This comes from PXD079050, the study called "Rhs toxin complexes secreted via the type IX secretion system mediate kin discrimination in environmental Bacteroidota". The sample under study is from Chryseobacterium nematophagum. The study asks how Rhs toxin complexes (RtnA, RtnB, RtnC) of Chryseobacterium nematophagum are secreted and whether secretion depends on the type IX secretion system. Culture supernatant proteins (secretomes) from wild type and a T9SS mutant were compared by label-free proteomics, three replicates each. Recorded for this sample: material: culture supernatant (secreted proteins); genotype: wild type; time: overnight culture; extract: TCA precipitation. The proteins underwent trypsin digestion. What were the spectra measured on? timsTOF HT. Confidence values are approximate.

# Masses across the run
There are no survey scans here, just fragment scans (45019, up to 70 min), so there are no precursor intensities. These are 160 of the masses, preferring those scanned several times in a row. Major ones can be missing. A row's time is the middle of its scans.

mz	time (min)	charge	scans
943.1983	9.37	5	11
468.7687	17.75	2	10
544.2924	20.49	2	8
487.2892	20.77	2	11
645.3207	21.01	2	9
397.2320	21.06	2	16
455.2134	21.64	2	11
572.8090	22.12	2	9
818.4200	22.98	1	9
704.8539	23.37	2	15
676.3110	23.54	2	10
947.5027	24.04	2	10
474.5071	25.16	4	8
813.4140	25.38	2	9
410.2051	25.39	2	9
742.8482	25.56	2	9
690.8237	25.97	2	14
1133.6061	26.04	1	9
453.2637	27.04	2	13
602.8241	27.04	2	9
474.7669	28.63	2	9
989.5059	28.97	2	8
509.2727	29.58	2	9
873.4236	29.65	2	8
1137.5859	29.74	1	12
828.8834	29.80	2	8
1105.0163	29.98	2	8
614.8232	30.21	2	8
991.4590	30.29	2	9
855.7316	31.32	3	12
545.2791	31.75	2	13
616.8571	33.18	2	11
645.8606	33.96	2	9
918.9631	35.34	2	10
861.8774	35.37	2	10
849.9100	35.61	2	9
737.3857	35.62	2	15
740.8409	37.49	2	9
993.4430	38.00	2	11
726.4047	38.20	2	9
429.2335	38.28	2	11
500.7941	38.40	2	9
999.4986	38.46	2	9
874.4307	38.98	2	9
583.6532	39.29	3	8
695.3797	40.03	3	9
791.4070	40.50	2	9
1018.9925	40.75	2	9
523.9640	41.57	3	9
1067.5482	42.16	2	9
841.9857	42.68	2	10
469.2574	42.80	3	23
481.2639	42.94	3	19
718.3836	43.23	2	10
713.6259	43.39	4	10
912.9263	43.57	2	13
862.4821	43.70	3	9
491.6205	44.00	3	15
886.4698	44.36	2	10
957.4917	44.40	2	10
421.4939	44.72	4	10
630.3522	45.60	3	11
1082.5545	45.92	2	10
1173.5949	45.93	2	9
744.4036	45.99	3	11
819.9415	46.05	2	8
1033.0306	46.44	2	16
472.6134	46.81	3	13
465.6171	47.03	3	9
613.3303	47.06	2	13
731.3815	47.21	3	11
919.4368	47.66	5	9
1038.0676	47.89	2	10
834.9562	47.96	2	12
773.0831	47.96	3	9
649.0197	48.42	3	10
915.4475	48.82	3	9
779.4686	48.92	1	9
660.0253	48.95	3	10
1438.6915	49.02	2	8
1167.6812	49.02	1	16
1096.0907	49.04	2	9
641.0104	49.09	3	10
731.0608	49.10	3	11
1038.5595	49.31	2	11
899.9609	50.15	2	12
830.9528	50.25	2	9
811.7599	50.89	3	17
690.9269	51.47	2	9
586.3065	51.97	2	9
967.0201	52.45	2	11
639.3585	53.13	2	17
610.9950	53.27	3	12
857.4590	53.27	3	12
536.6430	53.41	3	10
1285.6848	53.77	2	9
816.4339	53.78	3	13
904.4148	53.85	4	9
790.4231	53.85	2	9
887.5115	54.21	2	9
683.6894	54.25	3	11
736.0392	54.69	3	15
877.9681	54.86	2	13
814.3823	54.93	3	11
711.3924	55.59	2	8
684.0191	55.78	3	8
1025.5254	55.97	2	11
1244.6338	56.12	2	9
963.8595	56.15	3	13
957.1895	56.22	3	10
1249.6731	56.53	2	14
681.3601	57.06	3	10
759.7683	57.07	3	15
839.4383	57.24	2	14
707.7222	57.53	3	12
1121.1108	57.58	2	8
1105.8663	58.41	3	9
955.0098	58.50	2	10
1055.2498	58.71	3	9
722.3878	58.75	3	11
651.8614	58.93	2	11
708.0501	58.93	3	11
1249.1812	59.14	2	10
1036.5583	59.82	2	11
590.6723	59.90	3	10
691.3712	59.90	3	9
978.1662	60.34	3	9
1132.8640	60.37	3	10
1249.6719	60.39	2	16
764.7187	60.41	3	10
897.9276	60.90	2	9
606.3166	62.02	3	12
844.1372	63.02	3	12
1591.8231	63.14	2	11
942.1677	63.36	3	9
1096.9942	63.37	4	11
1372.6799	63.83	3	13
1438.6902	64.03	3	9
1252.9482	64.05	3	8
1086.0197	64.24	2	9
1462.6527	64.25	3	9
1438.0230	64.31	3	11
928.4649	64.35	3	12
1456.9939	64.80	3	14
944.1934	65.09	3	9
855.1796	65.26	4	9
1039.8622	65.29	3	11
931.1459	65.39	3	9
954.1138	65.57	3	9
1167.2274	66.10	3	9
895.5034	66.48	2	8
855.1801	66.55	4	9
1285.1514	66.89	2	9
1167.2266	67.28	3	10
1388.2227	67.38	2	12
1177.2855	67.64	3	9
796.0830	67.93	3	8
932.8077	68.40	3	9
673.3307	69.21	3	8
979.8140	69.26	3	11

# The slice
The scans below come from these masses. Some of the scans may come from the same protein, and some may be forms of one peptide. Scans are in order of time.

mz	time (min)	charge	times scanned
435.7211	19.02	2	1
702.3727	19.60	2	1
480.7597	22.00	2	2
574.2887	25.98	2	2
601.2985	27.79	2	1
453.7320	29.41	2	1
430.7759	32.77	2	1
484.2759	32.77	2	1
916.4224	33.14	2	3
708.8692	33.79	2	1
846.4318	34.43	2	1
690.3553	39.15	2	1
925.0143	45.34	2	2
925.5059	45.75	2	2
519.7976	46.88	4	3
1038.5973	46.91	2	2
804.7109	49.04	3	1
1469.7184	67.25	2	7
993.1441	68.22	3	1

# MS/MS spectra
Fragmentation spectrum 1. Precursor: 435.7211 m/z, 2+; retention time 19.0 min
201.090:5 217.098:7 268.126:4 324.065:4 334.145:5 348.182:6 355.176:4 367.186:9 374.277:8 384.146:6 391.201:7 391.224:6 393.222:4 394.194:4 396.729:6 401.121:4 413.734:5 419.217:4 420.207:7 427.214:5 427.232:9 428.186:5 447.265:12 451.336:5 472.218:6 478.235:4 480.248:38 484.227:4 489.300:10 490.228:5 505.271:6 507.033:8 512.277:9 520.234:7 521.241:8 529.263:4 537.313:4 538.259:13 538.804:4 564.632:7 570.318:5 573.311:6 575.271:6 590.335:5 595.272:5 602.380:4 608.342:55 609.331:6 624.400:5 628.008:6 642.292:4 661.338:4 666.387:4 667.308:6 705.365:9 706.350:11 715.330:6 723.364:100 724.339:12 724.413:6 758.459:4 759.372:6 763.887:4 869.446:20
Matches:
#1 FDKFEGK, 0.99
Protein: Polyisoprenoid-binding protein (D1632_16935, A0A3M7L5X8)
Peak identities: 391.201 is b3, 427.214 is precursor-NH3²⁺, 480.248 is y4, 521.241 is b4-NH3, 538.259 is b4, 590.335 is y5-H2O, 608.342 is y5, 667.308 is b5, 705.365 is y6-H2O, 706.350 is y6-NH3, 723.364 is y6, 724.339 is b6

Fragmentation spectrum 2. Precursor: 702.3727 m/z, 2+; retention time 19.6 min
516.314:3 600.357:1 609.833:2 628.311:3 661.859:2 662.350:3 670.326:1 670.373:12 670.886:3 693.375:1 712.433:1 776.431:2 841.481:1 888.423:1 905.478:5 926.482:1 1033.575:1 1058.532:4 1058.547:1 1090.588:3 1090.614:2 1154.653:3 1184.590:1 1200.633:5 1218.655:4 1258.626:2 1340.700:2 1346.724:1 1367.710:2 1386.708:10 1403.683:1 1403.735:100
Matches:
#1 GQQGKEIM(ox)GLQAK, 0.99
Protein: Polyisoprenoid-binding protein (D1632_16935, A0A3M7L5X8)
Peak identities: 516.314 is y5, 609.833 is y11²⁺, 628.311 is b6, 670.373 is precursor-CH4SO²⁺, 693.375 is precursor-H2O²⁺, 712.433 is y7-CH4SO, 776.431 is y7, 841.481 is y8-CH4SO, 888.423 is b8, 905.478 is y8, 1033.575 is y9, 1058.532 is b10, 1090.588 is y10, 1154.653 is y11-CH4SO, 1200.633 is y11-H2O, 1218.655 is y11, 1346.724 is y12, 1403.735 is precursor

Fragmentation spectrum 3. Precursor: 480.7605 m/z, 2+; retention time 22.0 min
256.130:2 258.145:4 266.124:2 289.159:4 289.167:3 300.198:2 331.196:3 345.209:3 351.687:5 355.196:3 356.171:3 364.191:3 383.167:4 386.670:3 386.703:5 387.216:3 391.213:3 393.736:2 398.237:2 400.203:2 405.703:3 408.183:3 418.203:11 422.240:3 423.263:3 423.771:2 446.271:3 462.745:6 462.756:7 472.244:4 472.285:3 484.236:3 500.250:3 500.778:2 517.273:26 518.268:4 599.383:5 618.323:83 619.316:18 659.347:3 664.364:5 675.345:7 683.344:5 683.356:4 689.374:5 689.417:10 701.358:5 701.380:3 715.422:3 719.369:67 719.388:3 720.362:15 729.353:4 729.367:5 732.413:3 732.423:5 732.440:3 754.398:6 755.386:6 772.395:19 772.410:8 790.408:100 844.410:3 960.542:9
Matches:
#1 GLATTVENR, 0.99
Protein: Class A beta-lactamase-related serine hydrolase (D1632_04135, A0A3M7LGF2)
Peak identities: 289.159 is y2, 386.703 is y7-H2O²⁺, 418.203 is y3, 472.244 is precursor-NH3²⁺, 500.250 is y4-NH3, 517.273 is y4, 618.323 is y5, 701.358 is y6-H2O, 719.369 is y6, 772.395 is y7-H2O, 790.408 is y7

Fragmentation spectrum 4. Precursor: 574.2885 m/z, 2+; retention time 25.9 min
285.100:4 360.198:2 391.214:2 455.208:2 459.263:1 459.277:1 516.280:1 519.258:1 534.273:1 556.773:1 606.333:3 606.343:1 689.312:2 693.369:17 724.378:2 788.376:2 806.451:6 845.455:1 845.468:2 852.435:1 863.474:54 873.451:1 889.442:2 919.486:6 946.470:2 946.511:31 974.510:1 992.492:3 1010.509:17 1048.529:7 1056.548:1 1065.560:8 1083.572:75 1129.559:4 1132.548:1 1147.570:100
Matches:
#1 HM(ox)GISFVQGR, 0.99
Protein: Polyisoprenoid-binding protein (D1632_16935, A0A3M7L5X8)
Peak identities: 285.100 is b2, 360.198 is y3, 455.208 is b4, 459.263 is y4, 606.333 is y5, 689.312 is b6, 693.369 is y6, 724.378 is b7-CH4SO, 788.376 is b7, 806.451 is y7, 845.468 is y8-H2O, 852.435 is b8-CH4SO, 863.474 is y8, 946.511 is y9-CH4SO, 992.492 is y9-H2O, 1010.509 is y9, 1147.570 is precursor

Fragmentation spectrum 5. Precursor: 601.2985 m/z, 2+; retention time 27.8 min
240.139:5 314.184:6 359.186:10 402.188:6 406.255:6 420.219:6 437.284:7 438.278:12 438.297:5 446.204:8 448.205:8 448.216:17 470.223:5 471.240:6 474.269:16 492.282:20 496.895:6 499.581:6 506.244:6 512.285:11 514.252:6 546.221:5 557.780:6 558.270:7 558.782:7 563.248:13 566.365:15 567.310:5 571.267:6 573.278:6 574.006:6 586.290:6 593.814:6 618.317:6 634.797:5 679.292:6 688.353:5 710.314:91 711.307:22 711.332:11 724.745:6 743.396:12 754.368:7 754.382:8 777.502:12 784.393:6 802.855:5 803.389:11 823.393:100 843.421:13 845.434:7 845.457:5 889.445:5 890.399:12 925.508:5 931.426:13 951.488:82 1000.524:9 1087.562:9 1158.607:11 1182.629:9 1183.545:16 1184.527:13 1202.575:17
Matches:
#1 SYKIFDESGR, 0.99
Protein: T9SS C-terminal target domain-containing protein (D1631_03490, A0A3M7TFR9)
Peak identities: 448.216 is y4, 474.269 is b4-H2O, 492.282 is b4, 546.221 is y5-NH3, 557.780 is y9²⁺, 563.248 is y5, 710.314 is y6, 754.382 is b6, 823.393 is y7, 951.488 is y8

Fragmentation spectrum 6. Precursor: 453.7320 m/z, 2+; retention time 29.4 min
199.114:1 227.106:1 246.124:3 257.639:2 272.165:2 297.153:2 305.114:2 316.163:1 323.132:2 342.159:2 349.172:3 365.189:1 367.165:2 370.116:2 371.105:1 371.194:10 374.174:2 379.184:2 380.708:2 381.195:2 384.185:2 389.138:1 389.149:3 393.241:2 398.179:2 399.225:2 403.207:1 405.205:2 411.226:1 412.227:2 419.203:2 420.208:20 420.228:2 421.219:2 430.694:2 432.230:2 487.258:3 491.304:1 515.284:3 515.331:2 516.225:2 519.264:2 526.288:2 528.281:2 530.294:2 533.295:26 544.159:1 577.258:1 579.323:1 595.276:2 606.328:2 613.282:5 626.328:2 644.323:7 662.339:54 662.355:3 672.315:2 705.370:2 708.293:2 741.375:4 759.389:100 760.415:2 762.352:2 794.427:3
Matches:
#1 FPELASDK, 0.99
Protein: Class A beta-lactamase-related serine hydrolase (D1632_04135, A0A3M7LGF2)
Peak identities: 349.172 is y3, 371.194 is y7-H2O²⁺, 374.174 is b3, 411.226 is internal PELA, 420.208 is y4, 487.258 is b4, 515.284 is y5-H2O, 533.295 is y5, 613.282 is internal PELASD, 644.323 is y6-H2O, 662.339 is y6, 741.375 is y7-H2O, 759.389 is y7

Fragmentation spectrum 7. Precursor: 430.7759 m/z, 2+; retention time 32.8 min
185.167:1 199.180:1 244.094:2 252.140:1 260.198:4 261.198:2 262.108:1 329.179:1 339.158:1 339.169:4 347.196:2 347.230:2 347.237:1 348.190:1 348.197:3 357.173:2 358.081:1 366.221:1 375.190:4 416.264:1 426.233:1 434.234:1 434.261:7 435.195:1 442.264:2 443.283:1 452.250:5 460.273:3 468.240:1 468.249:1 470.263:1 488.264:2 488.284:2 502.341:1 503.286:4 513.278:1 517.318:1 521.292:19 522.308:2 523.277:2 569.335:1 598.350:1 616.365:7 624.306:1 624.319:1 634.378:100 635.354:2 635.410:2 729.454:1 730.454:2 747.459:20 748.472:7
Matches:
#1 LILSSSLK, 0.99
Protein: T9SS C-terminal target domain-containing protein (D1631_03490, A0A3M7TFR9)
Peak identities: 199.180 is a2, 260.198 is y2, 347.230 is y3, 375.190 is internal LSSS, 434.261 is y4, 503.286 is y5-H2O, 521.292 is y5, 616.365 is y6-H2O, 634.378 is y6, 729.454 is y7-H2O, 747.459 is y7

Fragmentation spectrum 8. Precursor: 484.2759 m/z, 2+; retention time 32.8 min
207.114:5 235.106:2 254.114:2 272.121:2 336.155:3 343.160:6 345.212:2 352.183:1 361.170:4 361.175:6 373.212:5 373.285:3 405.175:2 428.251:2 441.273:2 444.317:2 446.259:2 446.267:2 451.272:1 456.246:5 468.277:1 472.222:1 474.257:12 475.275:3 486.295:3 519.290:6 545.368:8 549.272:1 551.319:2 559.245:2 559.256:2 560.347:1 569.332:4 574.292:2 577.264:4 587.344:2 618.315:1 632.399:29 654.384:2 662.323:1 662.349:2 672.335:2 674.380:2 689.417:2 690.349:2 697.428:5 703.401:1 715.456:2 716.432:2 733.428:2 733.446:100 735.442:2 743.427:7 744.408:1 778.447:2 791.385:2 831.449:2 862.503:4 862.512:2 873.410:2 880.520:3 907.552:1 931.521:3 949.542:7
Matches:
#1 SFTSTAILK, 0.99
Protein: Class A beta-lactamase-related serine hydrolase (D1632_04135, A0A3M7LGF2)
Peak identities: 207.114 is a2, 235.106 is b2, 336.155 is b3, 361.175 is internal TSTA, 373.212 is internal STAI, 373.285 is y3, 405.175 is b4-H2O, 444.317 is y4, 475.275 is precursor-H2O²⁺, 545.368 is y5, 577.264 is b6-H2O, 632.399 is y6, 690.349 is b7-H2O, 716.432 is y7-NH3, 733.446 is y7, 862.503 is y8-H2O, 880.520 is y8

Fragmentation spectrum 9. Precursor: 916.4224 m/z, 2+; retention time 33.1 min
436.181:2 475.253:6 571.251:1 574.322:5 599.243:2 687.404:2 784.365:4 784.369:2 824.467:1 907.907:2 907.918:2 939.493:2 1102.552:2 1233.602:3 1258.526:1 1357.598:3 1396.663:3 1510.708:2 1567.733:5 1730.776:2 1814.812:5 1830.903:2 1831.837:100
Matches:
#1 TYGNYMYDHIVGPSSK, 0.99
Protein: Class A beta-lactamase-related serine hydrolase (D1632_04135, A0A3M7LGF2)
Peak identities: 436.181 is b4, 475.253 is y5, 571.251 is a5, 574.322 is y6, 599.243 is b5, 687.404 is y7, 784.365 is y14²⁺, 824.467 is y8, 907.907 is precursor-NH3²⁺, 939.493 is y9, 1102.552 is y10, 1233.602 is y11, 1258.526 is b10, 1357.598 is b11, 1396.663 is y12, 1510.708 is y13, 1567.733 is y14, 1730.776 is y15, 1831.837 is precursor

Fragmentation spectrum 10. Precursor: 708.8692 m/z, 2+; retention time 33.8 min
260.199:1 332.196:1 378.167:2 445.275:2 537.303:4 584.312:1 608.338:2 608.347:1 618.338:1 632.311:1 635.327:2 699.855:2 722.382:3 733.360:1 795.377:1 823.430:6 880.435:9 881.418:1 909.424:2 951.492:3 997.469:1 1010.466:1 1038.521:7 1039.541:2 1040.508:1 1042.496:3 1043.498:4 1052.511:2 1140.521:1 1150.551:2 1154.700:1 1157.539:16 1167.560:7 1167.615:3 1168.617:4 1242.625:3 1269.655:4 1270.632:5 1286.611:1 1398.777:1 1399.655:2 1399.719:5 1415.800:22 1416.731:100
Matches:
#1 FTVNRFDYNIK, 0.99
Protein: Polyisoprenoid-binding protein (D1632_16935, A0A3M7L5X8)
Peak identities: 260.199 is y2, 537.303 is y4, 618.338 is b5, 635.327 is y10²⁺, 699.855 is precursor-H2O²⁺, 880.435 is b7, 1043.498 is b8, 1052.511 is y8-NH3, 1140.521 is b9-NH3, 1157.539 is b9, 1168.617 is y9, 1242.625 is a10, 1269.655 is y10, 1270.632 is b10, 1416.731 is precursor

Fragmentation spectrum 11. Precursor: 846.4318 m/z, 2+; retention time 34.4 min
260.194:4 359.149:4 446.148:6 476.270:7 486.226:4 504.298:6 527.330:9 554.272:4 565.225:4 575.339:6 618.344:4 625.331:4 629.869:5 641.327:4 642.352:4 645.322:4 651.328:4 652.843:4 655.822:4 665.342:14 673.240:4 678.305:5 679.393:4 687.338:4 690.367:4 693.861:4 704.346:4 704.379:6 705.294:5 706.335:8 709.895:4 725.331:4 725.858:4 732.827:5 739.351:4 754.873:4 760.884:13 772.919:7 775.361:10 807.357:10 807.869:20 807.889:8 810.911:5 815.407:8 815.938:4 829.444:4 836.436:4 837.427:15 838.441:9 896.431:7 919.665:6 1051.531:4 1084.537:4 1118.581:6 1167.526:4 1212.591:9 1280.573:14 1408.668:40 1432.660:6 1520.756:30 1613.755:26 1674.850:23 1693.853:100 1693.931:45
Matches:
#1 GLIKN(deam)DNTMEVTDLK, 0.55
#2 GLIKNDN(deam)TMEVTDLK, 0.05
#3 anything else, 0.40
Positional isomers that this scan does not fully resolve.
Protein: Class A beta-lactamase-related serine hydrolase (D1632_04135, A0A3M7LGF2), if the peptide is right
Peak identities under the best match: 260.194 is y2, 476.270 is y4, 486.226 is b9-NH3²⁺, 575.339 is y5, 625.331 is b6-NH3, 642.352 is b6, 704.379 is y6, 739.351 is b7-NH3, 837.427 is precursor-H2O²⁺, 1280.573 is y11, 1408.668 is y12, 1432.660 is b13

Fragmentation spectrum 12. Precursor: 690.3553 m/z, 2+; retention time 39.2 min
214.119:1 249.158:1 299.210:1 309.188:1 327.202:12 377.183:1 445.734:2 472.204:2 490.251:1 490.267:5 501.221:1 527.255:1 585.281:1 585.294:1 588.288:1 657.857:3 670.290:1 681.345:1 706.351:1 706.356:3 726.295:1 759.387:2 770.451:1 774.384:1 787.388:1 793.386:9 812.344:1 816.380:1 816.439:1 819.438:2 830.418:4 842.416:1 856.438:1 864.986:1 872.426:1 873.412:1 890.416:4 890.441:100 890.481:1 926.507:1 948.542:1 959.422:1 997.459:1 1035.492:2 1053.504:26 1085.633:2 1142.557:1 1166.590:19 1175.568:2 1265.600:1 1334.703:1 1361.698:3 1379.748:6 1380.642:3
Matches:
#1 NVLYPSSAELMR, 0.90
Protein: Class A beta-lactamase-related serine hydrolase (D1632_04135, A0A3M7LGF2)
Peak identities: 214.119 is b2, 299.210 is a3, 327.202 is b3, 472.204 is internal PSSAE, 490.267 is b4, 527.255 is y9²⁺, 681.345 is precursor-H2O²⁺, 706.356 is y6, 793.386 is y7, 872.426 is y8-H2O, 873.412 is y8-NH3, 890.441 is y8, 1035.492 is y9-H2O, 1053.504 is y9, 1166.590 is y10

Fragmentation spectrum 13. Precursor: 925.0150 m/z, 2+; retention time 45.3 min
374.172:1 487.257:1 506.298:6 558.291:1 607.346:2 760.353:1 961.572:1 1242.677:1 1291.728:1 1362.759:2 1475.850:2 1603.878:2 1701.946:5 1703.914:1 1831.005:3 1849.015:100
Relative to scan 6, the neutral mass is about 942.57 Da heavier. The peaks in common include that scan's b3 and b4. Moved by the same mass: scan 6's y3 to 1291.728 (y11 here), y4 to 1362.759 (y12 here), y5 to 1475.850 (y13 here), y7 to 1701.946 (y15 here).
Matches:
#1 FPELASDKQLLTPYVK, 0.99
Protein: Class A beta-lactamase-related serine hydrolase (D1632_04135, A0A3M7LGF2)
Peak identities: 374.172 is b3, 487.257 is b4, 506.298 is y4, 558.291 is b5, 607.346 is y5, 760.353 is b7, 961.572 is y8, 1242.677 is b11, 1291.728 is y11, 1362.759 is y12, 1475.850 is y13, 1701.946 is y15, 1849.015 is precursor

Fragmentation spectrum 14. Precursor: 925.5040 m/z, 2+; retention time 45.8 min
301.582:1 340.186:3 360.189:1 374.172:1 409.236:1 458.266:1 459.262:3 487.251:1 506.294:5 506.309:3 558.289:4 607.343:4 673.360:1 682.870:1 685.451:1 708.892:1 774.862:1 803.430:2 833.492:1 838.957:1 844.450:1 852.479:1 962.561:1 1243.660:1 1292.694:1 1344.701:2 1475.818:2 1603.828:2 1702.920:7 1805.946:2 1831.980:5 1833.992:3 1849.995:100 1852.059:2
Relative to scan 13, this peptide measures about 0.98 Da heavier. Recurring here: that scan's b3, b4, b5, y4 and y5. Shifted by that mass: that scan's b11 to 1243.660, y8 to 962.561, y11 to 1292.694, y15 to 1702.920.
Matches:
#1 FPELASDKQ(deam)LLTPYVK, 0.95
Protein: Class A beta-lactamase-related serine hydrolase (D1632_04135, A0A3M7LGF2)
Peak identities: 374.172 is b3, 459.262 is a4, 487.251 is b4, 506.294 is y4, 558.289 is b5, 607.343 is y5, 673.360 is y12-H2O²⁺, 803.430 is y14²⁺, 962.561 is y8, 1243.660 is b11, 1292.694 is y11, 1344.701 is b12, 1702.920 is y15, 1849.995 is precursor

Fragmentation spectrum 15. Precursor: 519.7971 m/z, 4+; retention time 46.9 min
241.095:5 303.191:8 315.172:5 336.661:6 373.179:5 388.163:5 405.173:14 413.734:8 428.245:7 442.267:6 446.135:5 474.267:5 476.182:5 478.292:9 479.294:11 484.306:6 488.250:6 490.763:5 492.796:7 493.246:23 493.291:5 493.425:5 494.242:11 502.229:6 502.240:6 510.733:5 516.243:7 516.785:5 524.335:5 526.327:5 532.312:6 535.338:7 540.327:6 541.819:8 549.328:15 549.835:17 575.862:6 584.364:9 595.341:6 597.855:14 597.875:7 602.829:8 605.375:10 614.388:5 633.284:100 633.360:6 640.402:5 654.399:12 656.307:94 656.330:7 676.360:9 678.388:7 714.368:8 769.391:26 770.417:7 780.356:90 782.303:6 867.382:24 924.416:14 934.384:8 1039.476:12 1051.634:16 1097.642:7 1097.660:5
Matches:
#1 IKDVAKDITIPLIYGGMTK, 0.90
Protein: Polyisoprenoid-binding protein (D1632_16935, A0A3M7L5X8)
Peak identities: 442.267 is b8²⁺, 492.796 is b9²⁺, 493.246 is y5, 540.327 is b10-H2O²⁺, 549.328 is b10²⁺, 597.855 is b11²⁺, 654.399 is b12²⁺, 656.307 is y6, 769.391 is y7, 1097.660 is b10

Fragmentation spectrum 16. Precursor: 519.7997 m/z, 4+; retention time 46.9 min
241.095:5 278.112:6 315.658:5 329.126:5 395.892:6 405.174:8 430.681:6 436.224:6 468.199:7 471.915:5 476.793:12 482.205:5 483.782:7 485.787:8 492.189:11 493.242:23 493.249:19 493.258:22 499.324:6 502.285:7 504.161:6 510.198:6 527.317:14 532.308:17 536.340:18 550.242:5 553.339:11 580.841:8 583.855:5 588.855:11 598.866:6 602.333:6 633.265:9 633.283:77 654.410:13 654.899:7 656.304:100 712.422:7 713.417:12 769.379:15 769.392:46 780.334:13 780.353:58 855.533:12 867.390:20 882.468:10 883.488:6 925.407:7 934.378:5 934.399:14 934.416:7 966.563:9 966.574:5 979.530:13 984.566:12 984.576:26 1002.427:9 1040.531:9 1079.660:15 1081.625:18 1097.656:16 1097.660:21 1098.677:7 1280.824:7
Same precursor as scan 15 and at about the same time. The peaks in common include that scan's b10, b12²⁺, y5, y6 and y7.
Matches:
#1 IKDVAKDITIPLIYGGMTK, 0.90
Protein: Polyisoprenoid-binding protein (D1632_16935, A0A3M7L5X8)
Peak identities: 278.112 is internal YGG, 436.224 is y4, 483.782 is b9-H2O²⁺, 493.242 is y5, 499.324 is a5, 527.317 is b5, 588.855 is b11-H2O²⁺, 654.410 is b12²⁺, 656.304 is y6, 769.392 is y7, 882.468 is y8, 966.563 is b9-H2O, 979.530 is y9, 984.576 is b9, 1079.660 is b10-H2O, 1097.656 is b10

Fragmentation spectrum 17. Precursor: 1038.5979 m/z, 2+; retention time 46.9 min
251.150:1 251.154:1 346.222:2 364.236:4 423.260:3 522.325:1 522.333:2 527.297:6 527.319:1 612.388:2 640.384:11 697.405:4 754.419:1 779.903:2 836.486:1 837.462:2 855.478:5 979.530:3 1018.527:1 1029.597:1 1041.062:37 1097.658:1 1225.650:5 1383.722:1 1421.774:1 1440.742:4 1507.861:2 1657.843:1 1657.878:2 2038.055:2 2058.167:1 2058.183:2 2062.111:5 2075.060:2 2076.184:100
The same neutral mass as scan 16, at another charge and at about the same time. The peaks in common include that scan's b5, b10 and y9.
Matches:
#1 IKDVAKDITIPLIYGGMTK, 0.60
#2 anything else, 0.40
Protein: Polyisoprenoid-binding protein (D1632_16935, A0A3M7L5X8), if the peptide is right
Peak identities: 527.319 is b5, 979.530 is y9, 1029.597 is precursor-H2O²⁺, 1097.658 is b10, 1421.774 is y13, 2076.184 is precursor

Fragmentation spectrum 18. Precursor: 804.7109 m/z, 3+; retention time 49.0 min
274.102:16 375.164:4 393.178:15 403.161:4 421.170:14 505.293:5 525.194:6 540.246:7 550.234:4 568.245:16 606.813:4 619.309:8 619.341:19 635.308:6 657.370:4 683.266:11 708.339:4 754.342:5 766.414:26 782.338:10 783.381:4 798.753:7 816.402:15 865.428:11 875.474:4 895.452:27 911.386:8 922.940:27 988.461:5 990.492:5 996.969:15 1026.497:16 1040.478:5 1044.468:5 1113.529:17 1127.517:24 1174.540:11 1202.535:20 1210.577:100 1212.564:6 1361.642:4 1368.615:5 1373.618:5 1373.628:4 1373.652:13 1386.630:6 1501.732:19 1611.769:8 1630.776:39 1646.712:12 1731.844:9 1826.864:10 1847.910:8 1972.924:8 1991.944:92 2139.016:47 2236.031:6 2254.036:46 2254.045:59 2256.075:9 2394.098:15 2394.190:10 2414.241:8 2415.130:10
Matches:
#1 SADFFDVEKYPSMEFNSASIK, 0.99
Protein: Polyisoprenoid-binding protein (D1632_16935, A0A3M7L5X8)
Peak identities: 274.102 is b3, 393.178 is a4, 403.161 is b4-H2O, 421.170 is b4, 505.293 is y5, 525.194 is internal DFFD, 540.246 is a5, 550.234 is b5-H2O, 568.245 is b5, 619.341 is y6, 683.266 is b6, 754.342 is a7, 766.414 is y7, 782.338 is b7, 865.428 is y15²⁺, 895.452 is y8, 911.386 is b8, 922.940 is y16²⁺, 1026.497 is y9, 1113.529 is y10, 1127.517 is y19²⁺, 1174.540 is a10, 1202.535 is b10, 1210.577 is y11, 1368.615 is b12-H2O, 1373.652 is y12, 1386.630 is b12, 1501.732 is y13, 1630.776 is y14, 1646.712 is b14, 1826.864 is y16-H2O, 1991.944 is y17, 2139.016 is y18, 2236.031 is y19-H2O, 2254.036 is y19

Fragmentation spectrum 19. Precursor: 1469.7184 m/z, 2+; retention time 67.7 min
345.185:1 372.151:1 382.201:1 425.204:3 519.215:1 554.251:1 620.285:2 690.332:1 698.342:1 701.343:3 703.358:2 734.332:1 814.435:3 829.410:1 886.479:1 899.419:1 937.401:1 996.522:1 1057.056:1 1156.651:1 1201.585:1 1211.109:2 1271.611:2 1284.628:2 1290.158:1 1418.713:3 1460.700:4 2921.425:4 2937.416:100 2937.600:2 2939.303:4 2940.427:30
Matches: unidentified

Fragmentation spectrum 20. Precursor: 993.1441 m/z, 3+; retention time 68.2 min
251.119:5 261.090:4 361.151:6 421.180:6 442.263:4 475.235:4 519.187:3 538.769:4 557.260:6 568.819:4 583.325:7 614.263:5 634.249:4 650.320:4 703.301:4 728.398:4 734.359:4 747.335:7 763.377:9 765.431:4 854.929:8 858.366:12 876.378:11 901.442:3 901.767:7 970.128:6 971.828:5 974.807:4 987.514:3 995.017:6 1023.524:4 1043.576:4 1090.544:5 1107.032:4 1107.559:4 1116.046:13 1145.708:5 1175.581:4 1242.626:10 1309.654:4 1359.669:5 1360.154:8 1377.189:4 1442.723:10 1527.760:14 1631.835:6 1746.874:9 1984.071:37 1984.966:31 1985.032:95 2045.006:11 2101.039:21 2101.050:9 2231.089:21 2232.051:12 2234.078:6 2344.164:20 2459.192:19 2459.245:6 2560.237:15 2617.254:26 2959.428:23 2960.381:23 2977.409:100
Matches:
#1 AGMTGTDLEGGELAFAVDVHSINTGVEMR, 0.90
Protein: Polyisoprenoid-binding protein (D1632_16935, A0A3M7L5X8)
Peak identities: 361.151 is b4, 634.249 is b7, 747.335 is b8, 858.366 is b9-H2O, 876.378 is b9, 1107.032 is y21-H2O²⁺, 1116.046 is y21²⁺, 1242.626 is y11, 1359.669 is y26²⁺, 1527.760 is y14, 2045.006 is y19, 2231.089 is y21, 2344.164 is y22, 2459.192 is y23, 2560.237 is y24, 2617.254 is y25, 2977.409 is precursor

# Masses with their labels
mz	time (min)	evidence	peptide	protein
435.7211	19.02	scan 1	FDKFEGK	Polyisoprenoid-binding protein (A0A3M7L5X8)
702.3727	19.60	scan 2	GQQGKEIM(ox)GLQAK	Polyisoprenoid-binding protein (A0A3M7L5X8)
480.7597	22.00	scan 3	GLATTVENR	Class A beta-lactamase-related serine hydrolase (A0A3M7LGF2)
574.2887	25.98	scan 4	HM(ox)GISFVQGR	Polyisoprenoid-binding protein (A0A3M7L5X8)
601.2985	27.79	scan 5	SYKIFDESGR	T9SS C-terminal target domain-containing protein (A0A3M7TFR9)
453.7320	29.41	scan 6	FPELASDK	Class A beta-lactamase-related serine hydrolase (A0A3M7LGF2)
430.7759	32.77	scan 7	LILSSSLK	T9SS C-terminal target domain-containing protein (A0A3M7TFR9)
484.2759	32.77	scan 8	SFTSTAILK	Class A beta-lactamase-related serine hydrolase (A0A3M7LGF2)
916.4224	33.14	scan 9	TYGNYMYDHIVGPSSK	Class A beta-lactamase-related serine hydrolase (A0A3M7LGF2)
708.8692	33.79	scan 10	FTVNRFDYNIK	Polyisoprenoid-binding protein (A0A3M7L5X8)
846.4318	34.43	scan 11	GLIKN(deam)DNTMEVTDLK (uncertain)	Class A beta-lactamase-related serine hydrolase (A0A3M7LGF2), if the peptide is right
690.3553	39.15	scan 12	NVLYPSSAELMR	Class A beta-lactamase-related serine hydrolase (A0A3M7LGF2)
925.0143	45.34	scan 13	FPELASDKQLLTPYVK	Class A beta-lactamase-related serine hydrolase (A0A3M7LGF2)
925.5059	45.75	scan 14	FPELASDKQ(deam)LLTPYVK	Class A beta-lactamase-related serine hydrolase (A0A3M7LGF2)
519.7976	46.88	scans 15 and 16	IKDVAKDITIPLIYGGMTK	Polyisoprenoid-binding protein (A0A3M7L5X8)
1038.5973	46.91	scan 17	IKDVAKDITIPLIYGGMTK (uncertain)	Polyisoprenoid-binding protein (A0A3M7L5X8), if the peptide is right
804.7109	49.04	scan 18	SADFFDVEKYPSMEFNSASIK	Polyisoprenoid-binding protein (A0A3M7L5X8)
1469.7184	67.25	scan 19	not assigned	-
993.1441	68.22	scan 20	AGMTGTDLEGGELAFAVDVHSINTGVEMR	Polyisoprenoid-binding protein (A0A3M7L5X8)

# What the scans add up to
- Scans 1, 2, 4, 10, 15, 16, 18 and 20: 7 peptides of Polyisoprenoid-binding protein (D1632_16935, A0A3M7L5X8). These scans cover residues 38-83, 89-109 and 124-166 of its 189 residues. Scan 17 may belong here too.
- Scans 3, 6, 8, 9, 12, 13 and 14: 6 peptides of Class A beta-lactamase-related serine hydrolase (D1632_04135, A0A3M7LGF2). These scans cover residues 90-98, 229-244, 251-266, 311-322 and 326-334 of its 407 residues. Scan 11 may belong here too.
- Scans 5 and 7: 2 peptides of T9SS C-terminal target domain-containing protein (D1631_03490, A0A3M7TFR9). These scans cover residues 222-239 of its 273 residues.